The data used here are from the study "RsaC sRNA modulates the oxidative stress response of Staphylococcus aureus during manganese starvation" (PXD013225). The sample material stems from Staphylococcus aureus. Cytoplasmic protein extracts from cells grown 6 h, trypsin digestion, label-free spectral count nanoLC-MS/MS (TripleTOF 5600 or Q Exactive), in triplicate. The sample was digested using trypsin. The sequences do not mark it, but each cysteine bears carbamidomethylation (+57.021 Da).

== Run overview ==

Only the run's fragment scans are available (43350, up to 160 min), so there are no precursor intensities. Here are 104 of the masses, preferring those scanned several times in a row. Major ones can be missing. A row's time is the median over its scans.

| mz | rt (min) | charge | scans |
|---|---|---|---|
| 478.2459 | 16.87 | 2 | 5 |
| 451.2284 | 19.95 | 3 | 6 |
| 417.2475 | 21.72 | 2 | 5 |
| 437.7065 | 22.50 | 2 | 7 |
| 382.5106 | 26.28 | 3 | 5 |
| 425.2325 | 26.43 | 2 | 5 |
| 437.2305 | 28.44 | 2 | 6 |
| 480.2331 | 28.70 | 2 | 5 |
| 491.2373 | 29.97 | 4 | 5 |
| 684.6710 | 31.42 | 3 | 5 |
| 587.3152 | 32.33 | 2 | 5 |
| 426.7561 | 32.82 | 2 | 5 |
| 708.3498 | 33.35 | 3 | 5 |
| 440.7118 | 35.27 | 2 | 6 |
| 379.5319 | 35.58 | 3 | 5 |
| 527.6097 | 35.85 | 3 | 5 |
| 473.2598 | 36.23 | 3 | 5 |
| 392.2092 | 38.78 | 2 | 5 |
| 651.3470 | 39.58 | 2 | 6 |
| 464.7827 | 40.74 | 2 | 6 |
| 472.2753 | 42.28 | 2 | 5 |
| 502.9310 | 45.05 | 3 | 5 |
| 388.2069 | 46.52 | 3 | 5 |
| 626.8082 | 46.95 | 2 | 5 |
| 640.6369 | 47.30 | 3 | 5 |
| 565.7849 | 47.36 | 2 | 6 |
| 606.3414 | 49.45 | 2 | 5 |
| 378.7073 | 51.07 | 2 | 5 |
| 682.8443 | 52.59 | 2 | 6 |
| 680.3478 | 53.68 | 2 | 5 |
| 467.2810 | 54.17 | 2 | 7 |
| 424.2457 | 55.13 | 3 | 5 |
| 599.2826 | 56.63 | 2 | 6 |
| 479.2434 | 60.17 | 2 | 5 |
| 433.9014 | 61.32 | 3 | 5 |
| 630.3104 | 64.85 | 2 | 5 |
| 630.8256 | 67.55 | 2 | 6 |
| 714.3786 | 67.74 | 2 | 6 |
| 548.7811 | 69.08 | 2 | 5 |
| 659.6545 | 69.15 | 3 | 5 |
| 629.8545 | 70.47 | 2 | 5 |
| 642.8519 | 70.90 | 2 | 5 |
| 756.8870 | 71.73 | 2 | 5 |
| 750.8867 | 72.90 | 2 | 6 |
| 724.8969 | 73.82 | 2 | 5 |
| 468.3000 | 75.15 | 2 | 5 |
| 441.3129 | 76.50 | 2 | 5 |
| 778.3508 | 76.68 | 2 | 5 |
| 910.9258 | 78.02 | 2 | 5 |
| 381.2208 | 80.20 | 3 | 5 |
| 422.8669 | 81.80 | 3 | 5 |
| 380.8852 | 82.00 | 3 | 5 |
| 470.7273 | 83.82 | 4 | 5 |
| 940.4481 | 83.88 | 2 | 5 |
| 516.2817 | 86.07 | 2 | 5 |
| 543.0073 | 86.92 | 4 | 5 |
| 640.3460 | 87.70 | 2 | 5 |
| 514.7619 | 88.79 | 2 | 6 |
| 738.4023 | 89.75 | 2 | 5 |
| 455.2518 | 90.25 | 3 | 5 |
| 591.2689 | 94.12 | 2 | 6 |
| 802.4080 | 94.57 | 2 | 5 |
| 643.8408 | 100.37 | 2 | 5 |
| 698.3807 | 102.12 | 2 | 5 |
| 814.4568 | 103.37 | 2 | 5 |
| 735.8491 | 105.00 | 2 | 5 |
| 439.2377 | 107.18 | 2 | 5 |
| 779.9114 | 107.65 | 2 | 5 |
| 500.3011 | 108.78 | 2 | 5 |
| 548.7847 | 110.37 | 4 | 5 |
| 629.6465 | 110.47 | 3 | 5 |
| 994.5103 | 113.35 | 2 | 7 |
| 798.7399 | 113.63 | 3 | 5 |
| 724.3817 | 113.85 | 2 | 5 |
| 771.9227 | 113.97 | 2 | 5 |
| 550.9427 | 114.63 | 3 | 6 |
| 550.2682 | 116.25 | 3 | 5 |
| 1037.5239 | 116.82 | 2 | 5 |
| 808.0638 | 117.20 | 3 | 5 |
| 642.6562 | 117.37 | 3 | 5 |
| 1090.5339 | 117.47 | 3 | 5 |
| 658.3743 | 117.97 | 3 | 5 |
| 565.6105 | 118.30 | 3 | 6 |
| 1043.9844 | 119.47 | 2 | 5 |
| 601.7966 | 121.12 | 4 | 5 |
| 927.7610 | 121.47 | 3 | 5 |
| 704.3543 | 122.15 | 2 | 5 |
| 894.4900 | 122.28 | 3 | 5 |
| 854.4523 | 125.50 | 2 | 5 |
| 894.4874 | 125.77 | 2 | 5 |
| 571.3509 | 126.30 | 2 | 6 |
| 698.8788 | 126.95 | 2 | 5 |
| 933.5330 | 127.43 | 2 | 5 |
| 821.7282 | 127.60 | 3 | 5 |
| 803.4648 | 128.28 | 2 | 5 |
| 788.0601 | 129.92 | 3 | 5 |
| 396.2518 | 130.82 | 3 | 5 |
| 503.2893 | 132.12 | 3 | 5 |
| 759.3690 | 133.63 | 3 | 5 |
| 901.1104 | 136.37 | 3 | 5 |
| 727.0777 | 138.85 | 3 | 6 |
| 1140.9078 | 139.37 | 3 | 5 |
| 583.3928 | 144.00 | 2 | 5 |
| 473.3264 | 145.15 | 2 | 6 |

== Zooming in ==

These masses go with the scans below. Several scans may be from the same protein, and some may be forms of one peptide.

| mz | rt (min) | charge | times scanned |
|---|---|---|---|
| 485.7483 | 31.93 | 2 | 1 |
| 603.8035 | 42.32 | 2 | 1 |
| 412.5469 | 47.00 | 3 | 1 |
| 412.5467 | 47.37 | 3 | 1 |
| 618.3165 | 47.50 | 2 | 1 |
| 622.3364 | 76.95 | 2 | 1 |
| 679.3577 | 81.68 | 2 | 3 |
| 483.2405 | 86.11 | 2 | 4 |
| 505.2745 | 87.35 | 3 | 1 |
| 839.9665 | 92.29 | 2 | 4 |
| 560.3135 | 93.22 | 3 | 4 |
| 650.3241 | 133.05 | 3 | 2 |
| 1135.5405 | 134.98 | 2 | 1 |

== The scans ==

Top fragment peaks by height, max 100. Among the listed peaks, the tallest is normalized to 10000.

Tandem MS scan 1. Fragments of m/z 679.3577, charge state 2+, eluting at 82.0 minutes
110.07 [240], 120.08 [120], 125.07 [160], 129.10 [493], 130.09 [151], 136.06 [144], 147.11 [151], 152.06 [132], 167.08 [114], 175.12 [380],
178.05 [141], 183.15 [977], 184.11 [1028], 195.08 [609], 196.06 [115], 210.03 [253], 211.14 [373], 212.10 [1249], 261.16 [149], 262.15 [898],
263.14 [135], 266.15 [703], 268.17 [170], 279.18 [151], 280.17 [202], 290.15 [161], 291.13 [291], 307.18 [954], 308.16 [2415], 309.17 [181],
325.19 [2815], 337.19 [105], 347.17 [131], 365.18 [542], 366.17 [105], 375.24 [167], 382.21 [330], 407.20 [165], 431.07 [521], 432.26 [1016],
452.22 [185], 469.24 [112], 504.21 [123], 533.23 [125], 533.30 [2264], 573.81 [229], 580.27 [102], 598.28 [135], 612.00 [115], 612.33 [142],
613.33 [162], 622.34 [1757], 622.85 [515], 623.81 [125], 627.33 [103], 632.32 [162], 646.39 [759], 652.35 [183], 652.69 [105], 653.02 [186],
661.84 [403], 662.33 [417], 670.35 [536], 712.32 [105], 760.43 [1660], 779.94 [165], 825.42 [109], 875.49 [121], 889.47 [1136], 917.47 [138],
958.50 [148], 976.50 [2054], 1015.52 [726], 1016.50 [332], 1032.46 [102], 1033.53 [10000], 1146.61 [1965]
Peptide: NPIGSENITGISR (very strong)
Matched peaks: [(175.12, "y(1)"), (183.15, "int(PI-CO)"), (184.11, "a(2)"), (195.08, "b(2)-NH3"), (211.14, "int(PI)"), (212.10, "b(2)"), (262.15, "y(2)"), (268.17, "int(PIG)"), (307.18, "b(3)-H2O"), (308.16, "b(3)-NH3"), (325.19, "b(3)"), (365.18, "b(4)-NH3"), (375.24, "y(3)"), (382.21, "b(4)"), (432.26, "y(4)"), (452.22, "b(5)-NH3"), (469.24, "b(5)"), (533.30, "y(5)"), (573.81, "y(11)++"), (580.27, "b(6)-H2O"), (598.28, "b(6)"), (613.33, "y(12)-H2O++"), (622.34, "y(12)++"), (646.39, "y(6)"), (670.35, "p-H2O++"), (712.32, "b(7)"), (760.43, "y(7)"), (825.42, "b(8)"), (889.47, "y(8)"), (958.50, "y(9)-H2O"), (976.50, "y(9)"), (1015.52, "y(10)-H2O"), (1016.50, "y(10)-NH3"), (1033.53, "y(10)"), (1146.61, "y(11)")]

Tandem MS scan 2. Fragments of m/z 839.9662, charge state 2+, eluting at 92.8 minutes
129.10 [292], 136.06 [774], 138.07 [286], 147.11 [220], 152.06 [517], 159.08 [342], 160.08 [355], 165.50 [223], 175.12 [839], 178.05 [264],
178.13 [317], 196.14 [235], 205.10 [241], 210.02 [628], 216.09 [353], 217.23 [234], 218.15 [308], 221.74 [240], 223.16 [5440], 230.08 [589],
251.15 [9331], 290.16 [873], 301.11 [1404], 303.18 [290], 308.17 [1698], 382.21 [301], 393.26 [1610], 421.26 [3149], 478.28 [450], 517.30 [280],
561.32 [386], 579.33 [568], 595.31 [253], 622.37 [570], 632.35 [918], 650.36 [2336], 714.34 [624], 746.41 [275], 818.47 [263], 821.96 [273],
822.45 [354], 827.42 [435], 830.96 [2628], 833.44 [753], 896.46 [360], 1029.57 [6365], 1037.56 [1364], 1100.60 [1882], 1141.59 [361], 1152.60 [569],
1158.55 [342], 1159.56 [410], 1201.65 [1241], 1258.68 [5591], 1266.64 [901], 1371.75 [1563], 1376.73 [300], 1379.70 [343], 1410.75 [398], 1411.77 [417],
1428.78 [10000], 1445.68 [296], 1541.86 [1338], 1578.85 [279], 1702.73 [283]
Peptide: HLGIGTAPVSTQTLQR (very strong)
Matched peaks: [(159.08, "int(GT)"), (175.12, "y(1)"), (223.16, "a(2)"), (251.15, "b(2)"), (290.16, "b(3)-H2O"), (303.18, "y(2)"), (308.17, "b(3)"), (393.26, "a(4)"), (421.26, "b(4)"), (478.28, "b(5)"), (517.30, "y(4)"), (561.32, "b(6)-H2O"), (579.33, "b(6)"), (622.37, "a(7)"), (650.36, "b(7)"), (746.41, "y(6)"), (830.96, "p-H2O++"), (833.44, "y(7)"), (1029.57, "y(9)"), (1100.60, "y(10)"), (1201.65, "y(11)"), (1258.68, "y(12)"), (1371.75, "y(13)"), (1411.77, "y(14)-NH3"), (1428.78, "y(14)"), (1541.86, "y(15)")]

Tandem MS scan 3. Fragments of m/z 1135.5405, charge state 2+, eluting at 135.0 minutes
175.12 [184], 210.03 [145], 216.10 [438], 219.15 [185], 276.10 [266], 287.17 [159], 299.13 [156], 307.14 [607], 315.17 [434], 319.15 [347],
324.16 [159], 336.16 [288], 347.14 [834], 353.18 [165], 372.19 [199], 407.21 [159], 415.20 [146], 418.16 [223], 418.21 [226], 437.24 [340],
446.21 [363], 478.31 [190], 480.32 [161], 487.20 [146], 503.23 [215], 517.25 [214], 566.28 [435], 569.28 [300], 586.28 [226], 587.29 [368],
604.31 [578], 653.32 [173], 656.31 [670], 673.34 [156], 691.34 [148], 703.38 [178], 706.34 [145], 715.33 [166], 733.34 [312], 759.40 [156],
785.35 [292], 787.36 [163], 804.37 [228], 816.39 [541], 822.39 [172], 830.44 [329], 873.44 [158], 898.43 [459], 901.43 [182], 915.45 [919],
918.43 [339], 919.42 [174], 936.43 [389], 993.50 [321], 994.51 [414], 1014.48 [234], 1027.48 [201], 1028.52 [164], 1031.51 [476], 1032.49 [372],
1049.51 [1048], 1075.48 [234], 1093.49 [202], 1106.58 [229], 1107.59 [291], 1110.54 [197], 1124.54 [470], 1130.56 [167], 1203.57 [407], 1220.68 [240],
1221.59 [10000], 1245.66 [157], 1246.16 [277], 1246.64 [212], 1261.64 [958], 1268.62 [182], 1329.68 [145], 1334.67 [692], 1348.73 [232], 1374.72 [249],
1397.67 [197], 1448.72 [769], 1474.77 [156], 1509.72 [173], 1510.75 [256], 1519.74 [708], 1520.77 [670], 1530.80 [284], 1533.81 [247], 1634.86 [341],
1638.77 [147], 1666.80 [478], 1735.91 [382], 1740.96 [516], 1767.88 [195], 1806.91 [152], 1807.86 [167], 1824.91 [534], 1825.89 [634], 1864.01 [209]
Peptide: MSGAVGTFANIPPEIESYVCK (very strong)
Matched peaks: [(216.10, "int(SGA)"), (276.10, "b(3)"), (307.14, "y(2)"), (315.17, "int(SGAV)"), (319.15, "a(4)"), (324.16, "int(PPE)"), (347.14, "b(4)"), (418.21, "a(5)"), (437.24, "int(IPPE)"), (446.21, "b(5)"), (503.23, "b(6)"), (566.28, "int(PPEIE)"), (569.28, "y(4)"), (586.28, "b(7)-H2O"), (656.31, "y(5)"), (733.34, "b(8)-H2O"), (785.35, "y(6)"), (804.37, "b(9)-H2O"), (822.39, "b(9)"), (898.43, "y(7)"), (936.43, "b(10)"), (1027.48, "y(8)"), (1031.51, "b(11)-H2O"), (1032.49, "b(11)-NH3"), (1049.51, "b(11)"), (1124.54, "y(9)"), (1203.57, "y(10)-H2O"), (1221.59, "y(10)"), (1334.67, "y(11)"), (1448.72, "y(12)"), (1519.74, "y(13)"), (1666.80, "y(14)"), (1767.88, "y(15)"), (1806.91, "y(16)-H2O"), (1807.86, "y(16)-NH3"), (1824.91, "y(16)")]
Probably co-isolated: TAYAGATTGQQLLYALDEQVR (2+), giving y(1) 175.12, b(3) 336.16, y(6) 759.40, y(7) 830.44, y(8) 993.50, b(15) 1510.75

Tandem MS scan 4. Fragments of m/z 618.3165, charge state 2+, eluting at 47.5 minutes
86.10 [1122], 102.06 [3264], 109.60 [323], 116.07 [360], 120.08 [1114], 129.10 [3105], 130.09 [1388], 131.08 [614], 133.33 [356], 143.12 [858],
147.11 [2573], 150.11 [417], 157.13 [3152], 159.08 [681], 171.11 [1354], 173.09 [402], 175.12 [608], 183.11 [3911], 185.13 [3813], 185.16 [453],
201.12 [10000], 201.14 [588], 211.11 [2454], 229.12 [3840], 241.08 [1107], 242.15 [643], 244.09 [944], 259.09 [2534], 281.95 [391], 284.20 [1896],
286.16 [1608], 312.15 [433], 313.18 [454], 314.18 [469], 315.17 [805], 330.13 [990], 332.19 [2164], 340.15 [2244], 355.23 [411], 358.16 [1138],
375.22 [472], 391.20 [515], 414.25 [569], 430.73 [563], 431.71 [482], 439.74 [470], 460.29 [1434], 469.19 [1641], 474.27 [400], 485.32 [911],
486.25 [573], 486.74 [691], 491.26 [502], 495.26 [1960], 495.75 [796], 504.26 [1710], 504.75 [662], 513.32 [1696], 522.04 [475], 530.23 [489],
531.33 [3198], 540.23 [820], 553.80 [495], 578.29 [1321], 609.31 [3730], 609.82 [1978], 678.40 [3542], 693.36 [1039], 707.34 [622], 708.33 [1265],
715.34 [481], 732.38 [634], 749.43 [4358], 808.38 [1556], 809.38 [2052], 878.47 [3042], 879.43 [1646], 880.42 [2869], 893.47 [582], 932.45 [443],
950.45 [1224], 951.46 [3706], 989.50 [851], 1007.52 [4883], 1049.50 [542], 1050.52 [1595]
Peptide: EVEEAFAKGQK (very strong)
Matched peaks: [(102.06, "a(1)"), (120.08, "F immonium"), (129.10, "y(1)-H2O"), (130.09, "y(1)-NH3"), (147.11, "y(1)"), (201.12, "a(2)"), (211.11, "b(2)-H2O"), (229.12, "b(2)"), (241.08, "int(EE-H2O)"), (259.09, "int(EE)"), (314.18, "y(3)-H2O"), (315.17, "y(3)-NH3"), (330.13, "int(EEA)"), (332.19, "y(3)"), (340.15, "b(3)-H2O"), (358.16, "b(3)"), (375.22, "y(7)++"), (430.73, "y(8)-H2O++"), (439.74, "y(8)++"), (460.29, "y(4)"), (469.19, "b(4)-H2O"), (495.26, "y(9)-H2O++"), (495.75, "y(9)-NH3++"), (504.26, "y(9)++"), (531.33, "y(5)"), (540.23, "b(5)-H2O"), (553.80, "y(10)++"), (609.31, "p-H2O++"), (678.40, "y(6)"), (749.43, "y(7)"), (878.47, "y(8)"), (989.50, "y(9)-H2O"), (1007.52, "y(9)")]
Probably co-isolated: AIVAATESGSTAR (2+), giving y(1) 175.12, b(2) 185.13, b(3) 284.20, b(4) 355.23, y(5) 491.26, y(6) 578.29, y(7) 707.34, y(8) 808.38, y(10) 950.45

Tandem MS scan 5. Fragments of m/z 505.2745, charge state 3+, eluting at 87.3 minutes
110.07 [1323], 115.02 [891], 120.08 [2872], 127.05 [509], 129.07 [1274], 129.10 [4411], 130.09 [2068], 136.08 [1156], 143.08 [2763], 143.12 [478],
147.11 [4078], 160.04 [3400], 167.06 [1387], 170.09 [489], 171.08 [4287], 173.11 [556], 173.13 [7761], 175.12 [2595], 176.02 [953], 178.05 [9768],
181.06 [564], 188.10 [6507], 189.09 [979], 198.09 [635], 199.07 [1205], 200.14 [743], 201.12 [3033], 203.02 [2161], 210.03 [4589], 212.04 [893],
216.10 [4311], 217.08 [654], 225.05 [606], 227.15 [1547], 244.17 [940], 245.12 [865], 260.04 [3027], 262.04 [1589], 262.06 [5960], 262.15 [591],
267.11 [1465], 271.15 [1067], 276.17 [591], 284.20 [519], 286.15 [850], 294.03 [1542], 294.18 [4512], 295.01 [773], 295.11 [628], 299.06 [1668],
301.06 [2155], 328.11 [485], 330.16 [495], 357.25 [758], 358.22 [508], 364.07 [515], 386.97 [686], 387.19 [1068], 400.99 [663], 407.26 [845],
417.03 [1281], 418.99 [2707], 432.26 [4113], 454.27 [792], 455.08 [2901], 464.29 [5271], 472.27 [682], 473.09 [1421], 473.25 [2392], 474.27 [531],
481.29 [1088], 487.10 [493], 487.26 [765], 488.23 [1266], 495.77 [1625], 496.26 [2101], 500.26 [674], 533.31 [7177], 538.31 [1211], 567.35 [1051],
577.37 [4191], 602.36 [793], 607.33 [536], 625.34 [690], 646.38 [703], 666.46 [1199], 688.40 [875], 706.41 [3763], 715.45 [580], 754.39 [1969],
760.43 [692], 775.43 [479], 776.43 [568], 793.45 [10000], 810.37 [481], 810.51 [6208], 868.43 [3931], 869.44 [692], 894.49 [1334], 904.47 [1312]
Compared with scan 1, this peptide measures about 156.10 Da heavier. Shared peaks include scan 1's y(1), y(2), y(4), y(5), y(6) and y(7). Shifted by that mass: that scan's b(3) to 481.29 (b(4) here), b(4) to 538.31 (b(5) here), b(5) to 625.34 (b(6) here), b(6) to 754.39 (b(7) here), b(7) to 868.43 (b(8) here).
Peptide: RNPIGSENITGISR (strong)
Matched peaks: [(175.12, "y(1)"), (245.12, "y(2)-NH3"), (262.15, "y(2)"), (271.15, "b(2)"), (432.26, "y(4)"), (481.29, "b(4)"), (533.31, "y(5)"), (538.31, "b(5)"), (607.33, "b(6)-H2O"), (625.34, "b(6)"), (646.38, "y(6)"), (754.39, "b(7)"), (760.43, "y(7)"), (868.43, "b(8)")]
Probably co-isolated: NTSEIGLFK (2+), giving y(1) 147.11, b(2) 216.10, y(2) 294.18, y(3) 407.26, y(4) 464.29, y(5) 577.37, y(6) 706.41, y(7) 793.45, y(8) 894.49

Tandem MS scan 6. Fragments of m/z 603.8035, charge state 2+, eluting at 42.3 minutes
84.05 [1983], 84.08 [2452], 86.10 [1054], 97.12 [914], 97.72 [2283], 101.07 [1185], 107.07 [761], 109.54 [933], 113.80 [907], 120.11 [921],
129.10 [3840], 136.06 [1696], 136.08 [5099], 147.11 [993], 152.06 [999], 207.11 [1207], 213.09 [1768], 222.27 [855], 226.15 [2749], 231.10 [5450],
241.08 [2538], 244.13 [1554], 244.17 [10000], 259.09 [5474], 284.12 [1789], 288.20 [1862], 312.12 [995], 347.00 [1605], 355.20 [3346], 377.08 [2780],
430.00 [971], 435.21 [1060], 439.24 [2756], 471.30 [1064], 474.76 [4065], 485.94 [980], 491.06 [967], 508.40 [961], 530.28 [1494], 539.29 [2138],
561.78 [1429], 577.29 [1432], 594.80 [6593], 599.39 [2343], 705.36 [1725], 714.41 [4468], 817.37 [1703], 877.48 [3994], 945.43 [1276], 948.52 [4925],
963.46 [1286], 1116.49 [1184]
Peptide: EEAYDKVQPK (very strong)
Matched peaks: [(84.05, "E-H2O immonium"), (84.08, "K-NH3 immonium"), (101.07, "Q immonium"), (129.10, "y(1)-H2O"), (136.08, "Y immonium"), (147.11, "y(1)"), (226.15, "y(2)-H2O"), (231.10, "a(2)"), (241.08, "b(2)-H2O"), (244.13, "int(DK)"), (244.17, "y(2)"), (259.09, "b(2)"), (312.12, "b(3)-H2O"), (355.20, "y(3)-NH3"), (439.24, "y(7)++"), (471.30, "y(4)"), (474.76, "y(8)++"), (530.28, "y(9)-H2O++"), (539.29, "y(9)++"), (594.80, "p-H2O++"), (599.39, "y(5)"), (714.41, "y(6)"), (817.37, "b(7)-H2O"), (877.48, "y(7)"), (945.43, "b(8)-H2O"), (948.52, "y(8)")]

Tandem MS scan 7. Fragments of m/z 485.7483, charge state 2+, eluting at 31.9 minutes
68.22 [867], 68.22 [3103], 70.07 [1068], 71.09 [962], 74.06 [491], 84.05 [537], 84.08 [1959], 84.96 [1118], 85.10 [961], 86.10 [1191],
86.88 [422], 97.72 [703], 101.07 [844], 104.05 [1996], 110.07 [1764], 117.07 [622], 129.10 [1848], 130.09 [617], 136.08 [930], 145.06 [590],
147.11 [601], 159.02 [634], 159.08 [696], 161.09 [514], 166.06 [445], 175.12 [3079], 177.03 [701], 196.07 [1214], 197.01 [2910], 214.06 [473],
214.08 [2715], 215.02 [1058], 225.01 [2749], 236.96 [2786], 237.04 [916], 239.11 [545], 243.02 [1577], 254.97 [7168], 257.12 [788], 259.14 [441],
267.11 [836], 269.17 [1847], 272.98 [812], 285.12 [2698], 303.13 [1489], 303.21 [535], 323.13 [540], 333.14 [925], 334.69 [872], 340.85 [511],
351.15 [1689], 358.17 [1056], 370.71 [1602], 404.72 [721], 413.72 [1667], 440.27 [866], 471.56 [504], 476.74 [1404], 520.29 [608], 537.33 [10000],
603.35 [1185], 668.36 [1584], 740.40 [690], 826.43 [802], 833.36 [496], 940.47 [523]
Peptide: GSSAMPHKR (very strong)
Matched peaks: [(70.07, "P immonium"), (84.08, "K-NH3 immonium"), (104.05, "M immonium"), (110.07, "H immonium"), (117.07, "a(2)"), (145.06, "b(2)"), (159.08, "int(SA)"), (175.12, "y(1)"), (214.08, "b(3)-H2O"), (269.17, "y(4)++"), (285.12, "b(4)-H2O"), (303.13, "b(4)"), (303.21, "y(2)"), (334.69, "y(5)++"), (404.72, "y(7)-H2O++"), (413.72, "y(7)++"), (440.27, "y(3)"), (476.74, "p-H2O++"), (520.29, "y(4)-NH3"), (537.33, "y(4)"), (668.36, "y(5)"), (826.43, "y(7)")]

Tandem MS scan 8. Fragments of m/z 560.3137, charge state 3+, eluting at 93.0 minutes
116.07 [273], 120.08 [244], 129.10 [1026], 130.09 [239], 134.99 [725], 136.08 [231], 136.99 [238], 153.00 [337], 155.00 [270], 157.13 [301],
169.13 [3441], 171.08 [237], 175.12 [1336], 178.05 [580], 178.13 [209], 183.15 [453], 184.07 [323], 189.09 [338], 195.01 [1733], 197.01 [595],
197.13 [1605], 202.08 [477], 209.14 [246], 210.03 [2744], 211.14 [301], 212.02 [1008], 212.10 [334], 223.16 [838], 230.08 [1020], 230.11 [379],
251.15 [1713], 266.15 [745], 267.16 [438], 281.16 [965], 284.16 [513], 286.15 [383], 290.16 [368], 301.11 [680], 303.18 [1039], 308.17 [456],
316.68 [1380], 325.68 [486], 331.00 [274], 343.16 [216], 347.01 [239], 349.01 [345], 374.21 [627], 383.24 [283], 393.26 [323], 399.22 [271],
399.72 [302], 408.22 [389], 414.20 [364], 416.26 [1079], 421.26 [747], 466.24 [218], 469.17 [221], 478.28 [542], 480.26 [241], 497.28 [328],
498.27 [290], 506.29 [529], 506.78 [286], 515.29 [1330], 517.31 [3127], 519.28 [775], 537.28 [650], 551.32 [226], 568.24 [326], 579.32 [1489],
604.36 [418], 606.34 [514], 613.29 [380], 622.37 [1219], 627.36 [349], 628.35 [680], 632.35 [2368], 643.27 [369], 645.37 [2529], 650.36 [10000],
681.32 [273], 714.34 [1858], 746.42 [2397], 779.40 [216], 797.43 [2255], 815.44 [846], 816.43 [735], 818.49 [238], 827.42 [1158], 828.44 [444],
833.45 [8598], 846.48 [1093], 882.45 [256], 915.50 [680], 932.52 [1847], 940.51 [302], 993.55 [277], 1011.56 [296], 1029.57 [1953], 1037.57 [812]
The same neutral mass as scan 2, at another charge and at about the same time. Recurring here: that scan's b(6), b(7), y(1), y(2), y(4), y(6), y(7) and y(9).
Peptide: HLGIGTAPVSTQTLQR (very strong)
Matched peaks: [(169.13, "int(PV-CO)"), (171.08, "int(ST-H2O)"), (175.12, "y(1)"), (189.09, "int(ST)"), (197.13, "int(PV)"), (212.10, "int(TQ-H2O)"), (223.16, "a(2)"), (230.11, "int(TQ)"), (251.15, "b(2)"), (266.15, "int(PVS-H2O)"), (281.16, "b(6)-H2O++"), (284.16, "int(PVS)"), (286.15, "y(2)-NH3"), (290.16, "b(6)++"), (303.18, "y(2)"), (308.17, "b(3)"), (316.68, "b(7)-H2O++"), (325.68, "b(7)++"), (374.21, "b(8)++"), (393.26, "a(4)"), (408.22, "y(7)-H2O++"), (416.26, "y(3)"), (421.26, "b(4)"), (478.28, "b(5)"), (506.29, "y(9)-H2O++"), (506.78, "y(9)-NH3++"), (515.29, "y(9)++"), (517.31, "y(4)"), (579.32, "b(6)"), (622.37, "a(7)"), (627.36, "y(5)-H2O"), (628.35, "y(5)-NH3"), (632.35, "b(7)-H2O"), (645.37, "y(5)"), (650.36, "b(7)"), (746.42, "y(6)"), (815.44, "y(7)-H2O"), (816.43, "y(7)-NH3"), (818.49, "a(9)"), (833.45, "y(7)"), (846.48, "b(9)"), (915.50, "b(10)-H2O"), (932.52, "y(8)"), (1011.56, "y(9)-H2O"), (1029.57, "y(9)")]

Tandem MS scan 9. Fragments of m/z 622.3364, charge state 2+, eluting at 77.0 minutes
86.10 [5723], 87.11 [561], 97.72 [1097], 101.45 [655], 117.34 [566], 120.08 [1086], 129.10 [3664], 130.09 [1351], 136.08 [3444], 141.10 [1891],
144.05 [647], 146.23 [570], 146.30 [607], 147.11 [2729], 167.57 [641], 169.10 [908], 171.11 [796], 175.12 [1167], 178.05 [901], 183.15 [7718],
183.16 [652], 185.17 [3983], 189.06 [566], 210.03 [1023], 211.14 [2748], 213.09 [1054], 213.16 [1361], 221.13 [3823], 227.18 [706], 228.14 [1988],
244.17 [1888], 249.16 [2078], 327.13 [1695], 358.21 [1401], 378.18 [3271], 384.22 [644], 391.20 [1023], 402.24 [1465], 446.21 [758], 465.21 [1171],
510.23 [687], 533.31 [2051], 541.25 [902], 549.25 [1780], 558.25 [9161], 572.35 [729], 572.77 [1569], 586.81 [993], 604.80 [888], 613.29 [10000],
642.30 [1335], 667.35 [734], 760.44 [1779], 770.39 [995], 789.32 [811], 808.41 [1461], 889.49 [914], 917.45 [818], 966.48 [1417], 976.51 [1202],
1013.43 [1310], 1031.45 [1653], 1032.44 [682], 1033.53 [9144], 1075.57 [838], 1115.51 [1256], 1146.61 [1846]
Against scan 1, the neutral mass is about 114.04 Da lighter. Recurring here: scan 1's y(1), y(5), y(7), y(8), y(9), y(10) and y(11). Shifted by that mass: scan 1's b(3) to 211.14 (b(2) here).
Peptide: PIGSENITGISR (very strong)
Matched peaks: [(86.10, "L/I immonium"), (175.12, "y(1)"), (183.15, "a(2)"), (211.14, "b(2)"), (358.21, "y(3)-NH3"), (533.31, "y(5)"), (760.44, "y(7)"), (889.49, "y(8)"), (976.51, "y(9)"), (1033.53, "y(10)"), (1146.61, "y(11)")]

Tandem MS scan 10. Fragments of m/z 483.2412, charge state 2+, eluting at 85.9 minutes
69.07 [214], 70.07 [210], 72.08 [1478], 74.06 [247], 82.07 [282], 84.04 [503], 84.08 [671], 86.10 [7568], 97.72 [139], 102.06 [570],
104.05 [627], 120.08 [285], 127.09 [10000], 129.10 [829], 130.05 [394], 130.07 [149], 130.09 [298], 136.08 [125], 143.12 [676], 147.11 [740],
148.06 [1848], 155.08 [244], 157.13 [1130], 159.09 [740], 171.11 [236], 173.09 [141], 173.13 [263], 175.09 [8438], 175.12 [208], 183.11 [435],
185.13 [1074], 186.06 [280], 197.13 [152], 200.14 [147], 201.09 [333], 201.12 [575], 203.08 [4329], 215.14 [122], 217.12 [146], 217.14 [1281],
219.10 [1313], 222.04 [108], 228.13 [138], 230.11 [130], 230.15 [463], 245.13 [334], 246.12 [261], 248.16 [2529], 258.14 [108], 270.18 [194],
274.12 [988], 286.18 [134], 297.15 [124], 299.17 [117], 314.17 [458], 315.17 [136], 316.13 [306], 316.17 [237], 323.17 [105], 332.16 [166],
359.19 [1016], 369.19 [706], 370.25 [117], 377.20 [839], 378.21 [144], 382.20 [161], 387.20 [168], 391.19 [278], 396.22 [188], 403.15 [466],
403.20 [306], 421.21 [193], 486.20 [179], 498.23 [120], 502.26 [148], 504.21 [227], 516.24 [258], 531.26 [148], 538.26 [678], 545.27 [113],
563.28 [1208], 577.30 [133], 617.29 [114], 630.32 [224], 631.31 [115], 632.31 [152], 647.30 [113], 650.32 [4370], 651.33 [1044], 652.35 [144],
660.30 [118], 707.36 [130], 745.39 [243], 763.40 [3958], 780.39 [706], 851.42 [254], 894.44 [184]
Peptide: AMISWETK (very strong)
Matched peaks: [(74.06, "T immonium"), (84.04, "E-H2O immonium"), (84.08, "K-NH3 immonium"), (86.10, "L/I immonium"), (102.06, "E immonium"), (104.05, "M immonium"), (129.10, "y(1)-H2O"), (130.09, "y(1)-NH3"), (147.11, "y(1)"), (159.09, "W immonium"), (173.13, "int(IS-CO)"), (175.09, "a(2)"), (183.11, "int(IS-H2O)"), (201.12, "int(IS)"), (203.08, "b(2)"), (217.14, "int(MI-CO)"), (230.15, "y(2)-H2O"), (245.13, "int(MI)"), (246.12, "int(SW-CO)"), (248.16, "y(2)"), (274.12, "int(SW)"), (316.13, "int(WE)"), (316.17, "b(3)"), (359.19, "y(3)-H2O"), (369.19, "int(ISW-H2O)"), (377.20, "y(3)"), (382.20, "y(6)++"), (387.20, "int(ISW)"), (403.20, "b(4)"), (504.21, "int(SWET)"), (516.24, "int(ISWE)"), (545.27, "y(4)-H2O"), (563.28, "y(4)"), (632.31, "y(5)-H2O"), (650.32, "y(5)"), (745.39, "y(6)-H2O"), (763.40, "y(6)"), (894.44, "y(7)")]

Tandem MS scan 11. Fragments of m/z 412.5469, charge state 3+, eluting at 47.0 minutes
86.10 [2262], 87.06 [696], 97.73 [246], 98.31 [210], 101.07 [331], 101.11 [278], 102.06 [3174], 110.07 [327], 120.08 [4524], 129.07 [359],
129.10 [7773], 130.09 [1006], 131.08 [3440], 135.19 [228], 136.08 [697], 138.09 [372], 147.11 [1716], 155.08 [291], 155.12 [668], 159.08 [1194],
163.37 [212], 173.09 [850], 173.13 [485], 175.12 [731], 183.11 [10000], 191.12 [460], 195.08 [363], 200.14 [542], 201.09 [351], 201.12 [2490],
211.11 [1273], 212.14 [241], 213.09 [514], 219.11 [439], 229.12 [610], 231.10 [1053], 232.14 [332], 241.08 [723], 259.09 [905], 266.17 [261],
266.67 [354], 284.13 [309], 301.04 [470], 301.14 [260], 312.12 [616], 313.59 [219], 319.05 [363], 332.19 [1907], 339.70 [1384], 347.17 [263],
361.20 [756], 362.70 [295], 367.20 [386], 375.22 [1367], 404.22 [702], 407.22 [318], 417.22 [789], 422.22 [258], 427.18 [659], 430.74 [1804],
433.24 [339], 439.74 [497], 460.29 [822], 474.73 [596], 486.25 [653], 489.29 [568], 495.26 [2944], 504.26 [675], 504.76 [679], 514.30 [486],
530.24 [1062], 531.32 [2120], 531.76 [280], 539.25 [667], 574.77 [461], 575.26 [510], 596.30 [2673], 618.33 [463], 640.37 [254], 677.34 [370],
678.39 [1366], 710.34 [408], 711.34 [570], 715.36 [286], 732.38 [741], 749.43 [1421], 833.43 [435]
Same neutral mass as scan 4, in a different charge state. Shared peaks include scan 4's y(3), y(4), y(5), y(6), y(7), y(7)++, y(8)++ and y(9)++.
Peptide: EVEEAFAKGQK (very strong)
Matched peaks: [(101.07, "Q immonium"), (101.11, "K immonium"), (102.06, "a(1)"), (120.08, "F immonium"), (129.10, "y(1)-H2O"), (130.09, "y(1)-NH3"), (138.09, "y(2)++"), (147.11, "y(1)"), (201.12, "a(2)"), (211.11, "b(2)-H2O"), (229.12, "b(2)"), (266.17, "y(5)++"), (332.19, "y(3)"), (339.70, "y(6)++"), (375.22, "y(7)++"), (430.74, "y(8)-H2O++"), (439.74, "y(8)++"), (460.29, "y(4)"), (495.26, "y(9)-H2O++"), (504.26, "y(9)++"), (504.76, "y(9)++ isotope"), (514.30, "y(5)-NH3"), (531.32, "y(5)"), (678.39, "y(6)"), (749.43, "y(7)")]

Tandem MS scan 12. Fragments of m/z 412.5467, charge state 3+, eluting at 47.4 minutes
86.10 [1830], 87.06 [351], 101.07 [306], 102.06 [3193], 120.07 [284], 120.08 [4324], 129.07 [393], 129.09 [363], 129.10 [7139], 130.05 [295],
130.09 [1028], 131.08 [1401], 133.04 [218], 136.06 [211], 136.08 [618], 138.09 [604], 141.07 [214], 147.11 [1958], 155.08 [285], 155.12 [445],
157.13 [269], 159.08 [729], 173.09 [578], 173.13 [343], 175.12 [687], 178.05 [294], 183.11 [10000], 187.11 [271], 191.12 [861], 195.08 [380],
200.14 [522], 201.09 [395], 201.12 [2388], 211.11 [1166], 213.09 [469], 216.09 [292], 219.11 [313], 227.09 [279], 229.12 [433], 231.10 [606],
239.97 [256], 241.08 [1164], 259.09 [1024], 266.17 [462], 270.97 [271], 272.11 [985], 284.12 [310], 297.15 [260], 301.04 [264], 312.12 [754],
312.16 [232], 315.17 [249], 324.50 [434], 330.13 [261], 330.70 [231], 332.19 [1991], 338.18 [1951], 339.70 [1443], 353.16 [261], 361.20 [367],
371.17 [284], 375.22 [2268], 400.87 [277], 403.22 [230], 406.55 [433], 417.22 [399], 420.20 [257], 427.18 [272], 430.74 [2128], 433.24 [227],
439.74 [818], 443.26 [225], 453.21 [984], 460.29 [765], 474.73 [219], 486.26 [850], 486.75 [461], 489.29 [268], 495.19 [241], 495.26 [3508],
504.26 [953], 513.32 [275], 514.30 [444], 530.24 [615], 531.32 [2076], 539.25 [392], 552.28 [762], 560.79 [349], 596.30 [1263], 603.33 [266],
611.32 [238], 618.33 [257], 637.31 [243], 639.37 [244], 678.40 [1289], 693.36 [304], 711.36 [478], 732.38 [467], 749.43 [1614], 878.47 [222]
The same neutral mass as scan 4, in a different charge state and at about the same time. The peaks in common include scan 4's y(4), y(5), y(6), y(7), y(7)++, y(8), y(8)++ and y(9)++.
Peptide: EVEEAFAKGQK (very strong)
Matched peaks: [(101.07, "Q immonium"), (102.06, "a(1)"), (120.08, "F immonium"), (129.10, "y(1)-H2O"), (130.09, "y(1)-NH3"), (138.09, "y(2)++"), (147.11, "y(1)"), (173.09, "int(EA-CO)"), (191.12, "int(AF-CO)"), (200.14, "int(AK)"), (201.09, "int(EA)"), (201.12, "a(2)"), (211.11, "b(2)-H2O"), (219.11, "int(AF)"), (229.12, "b(2)"), (231.10, "int(EE-CO)"), (241.08, "int(EE-H2O)"), (259.09, "int(EE)"), (266.17, "y(5)++"), (312.12, "int(EEA-H2O)"), (315.17, "y(3)-NH3"), (330.13, "int(EEA)"), (332.19, "y(3)"), (339.70, "y(6)++"), (375.22, "y(7)++"), (406.55, "p-H2O+++"), (430.74, "y(8)-H2O++"), (439.74, "y(8)++"), (443.26, "y(4)-NH3"), (460.29, "y(4)"), (495.26, "y(9)-H2O++"), (504.26, "y(9)++"), (514.30, "y(5)-NH3"), (531.32, "y(5)"), (678.40, "y(6)"), (749.43, "y(7)"), (878.47, "y(8)")]

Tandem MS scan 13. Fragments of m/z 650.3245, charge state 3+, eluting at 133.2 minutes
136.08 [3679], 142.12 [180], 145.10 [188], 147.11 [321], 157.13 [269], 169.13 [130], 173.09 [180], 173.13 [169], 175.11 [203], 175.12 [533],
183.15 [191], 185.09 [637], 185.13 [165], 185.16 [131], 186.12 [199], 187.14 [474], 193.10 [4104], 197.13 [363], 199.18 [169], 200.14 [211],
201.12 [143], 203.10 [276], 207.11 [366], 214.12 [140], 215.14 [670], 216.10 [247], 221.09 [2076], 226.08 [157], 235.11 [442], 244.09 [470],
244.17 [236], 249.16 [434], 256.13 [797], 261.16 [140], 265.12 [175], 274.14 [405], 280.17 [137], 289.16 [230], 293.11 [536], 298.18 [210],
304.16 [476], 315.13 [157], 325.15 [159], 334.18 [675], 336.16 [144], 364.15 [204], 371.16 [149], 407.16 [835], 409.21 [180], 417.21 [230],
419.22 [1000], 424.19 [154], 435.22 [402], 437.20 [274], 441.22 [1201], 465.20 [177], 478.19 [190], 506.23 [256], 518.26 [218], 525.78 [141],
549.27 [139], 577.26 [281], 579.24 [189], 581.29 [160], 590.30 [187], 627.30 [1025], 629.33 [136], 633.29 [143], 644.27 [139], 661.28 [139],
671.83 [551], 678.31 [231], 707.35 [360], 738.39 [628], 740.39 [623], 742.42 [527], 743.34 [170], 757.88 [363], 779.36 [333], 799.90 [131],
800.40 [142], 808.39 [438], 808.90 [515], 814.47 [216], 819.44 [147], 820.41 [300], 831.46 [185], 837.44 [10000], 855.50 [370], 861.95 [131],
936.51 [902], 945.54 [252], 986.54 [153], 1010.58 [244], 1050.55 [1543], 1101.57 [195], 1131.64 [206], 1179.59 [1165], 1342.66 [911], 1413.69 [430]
Peptide: GYITTAYENVPLWHER (very strong)
Matched peaks: [(136.08, "Y immonium"), (145.10, "int(TA-CO)"), (169.13, "int(VP-CO)"), (173.09, "int(TA)"), (175.11, "int(TT-CO)"), (175.12, "y(1)"), (185.09, "int(TT-H2O)"), (186.12, "int(NV-CO)"), (187.14, "int(IT-CO)"), (193.10, "a(2)"), (197.13, "int(VP)"), (203.10, "int(TT)"), (207.11, "int(AY-CO)"), (214.12, "int(NV)"), (215.14, "int(IT)"), (216.10, "int(EN-CO)"), (221.09, "b(2)"), (226.08, "int(EN-H2O)"), (235.11, "int(AY)"), (244.09, "int(EN)"), (256.13, "int(TTA-H2O)"), (265.12, "int(YE-CO)"), (274.14, "int(TTA)"), (293.11, "int(YE)"), (304.16, "y(2)"), (334.18, "b(3)"), (336.16, "int(TAY)"), (364.15, "int(AYE)"), (407.16, "int(YEN)"), (417.21, "b(4)-H2O"), (419.22, "y(6)++"), (424.19, "y(3)-NH3"), (435.22, "b(4)"), (437.20, "int(TTAY)"), (441.22, "y(3)"), (478.19, "int(AYEN)"), (506.23, "int(YENV)"), (518.26, "b(5)-H2O"), (525.78, "y(8)++"), (581.29, "y(9)-H2O++"), (590.30, "y(9)++"), (627.30, "y(4)"), (671.83, "y(10)++"), (707.35, "y(11)++"), (740.39, "y(5)"), (757.88, "y(12)++"), (808.39, "y(13)++"), (808.90, "y(13)++ isotope"), (819.44, "y(6)-H2O"), (820.41, "y(6)-NH3"), (837.44, "y(6)"), (936.51, "y(7)"), (1050.55, "y(8)"), (1179.59, "y(9)"), (1342.66, "y(10)"), (1413.69, "y(11)")]

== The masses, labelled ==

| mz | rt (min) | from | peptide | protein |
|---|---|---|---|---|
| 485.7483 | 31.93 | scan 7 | GSSAMPHKR | purB |
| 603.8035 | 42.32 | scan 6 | EEAYDKVQPK | purB |
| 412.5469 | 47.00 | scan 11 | EVEEAFAKGQK | purB |
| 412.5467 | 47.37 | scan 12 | EVEEAFAKGQK | purB |
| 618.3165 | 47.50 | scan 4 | EVEEAFAKGQK | purB |
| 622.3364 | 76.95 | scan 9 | PIGSENITGISR | purB |
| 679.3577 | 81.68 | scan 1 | NPIGSENITGISR | purB |
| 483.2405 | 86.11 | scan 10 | AMISWETK | purB |
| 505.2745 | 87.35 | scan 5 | RNPIGSENITGISR | purB |
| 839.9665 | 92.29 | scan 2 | HLGIGTAPVSTQTLQR | purB |
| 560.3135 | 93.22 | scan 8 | HLGIGTAPVSTQTLQR | purB |
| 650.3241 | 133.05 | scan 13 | GYITTAYENVPLWHER | purB |
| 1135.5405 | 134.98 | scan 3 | MSGAVGTFANIPPEIESYVCK | purB |

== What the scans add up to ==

- Scans 1, 2, 3, 4, 5, 6, 7, 8, 9, 10, 11, 12 and 13: 10 peptides of Adenylosuccinate lyase (purB, Q99SX9). These scans cover residues 180-216, 250-282, 286-301 and 369-386 of its 431 residues.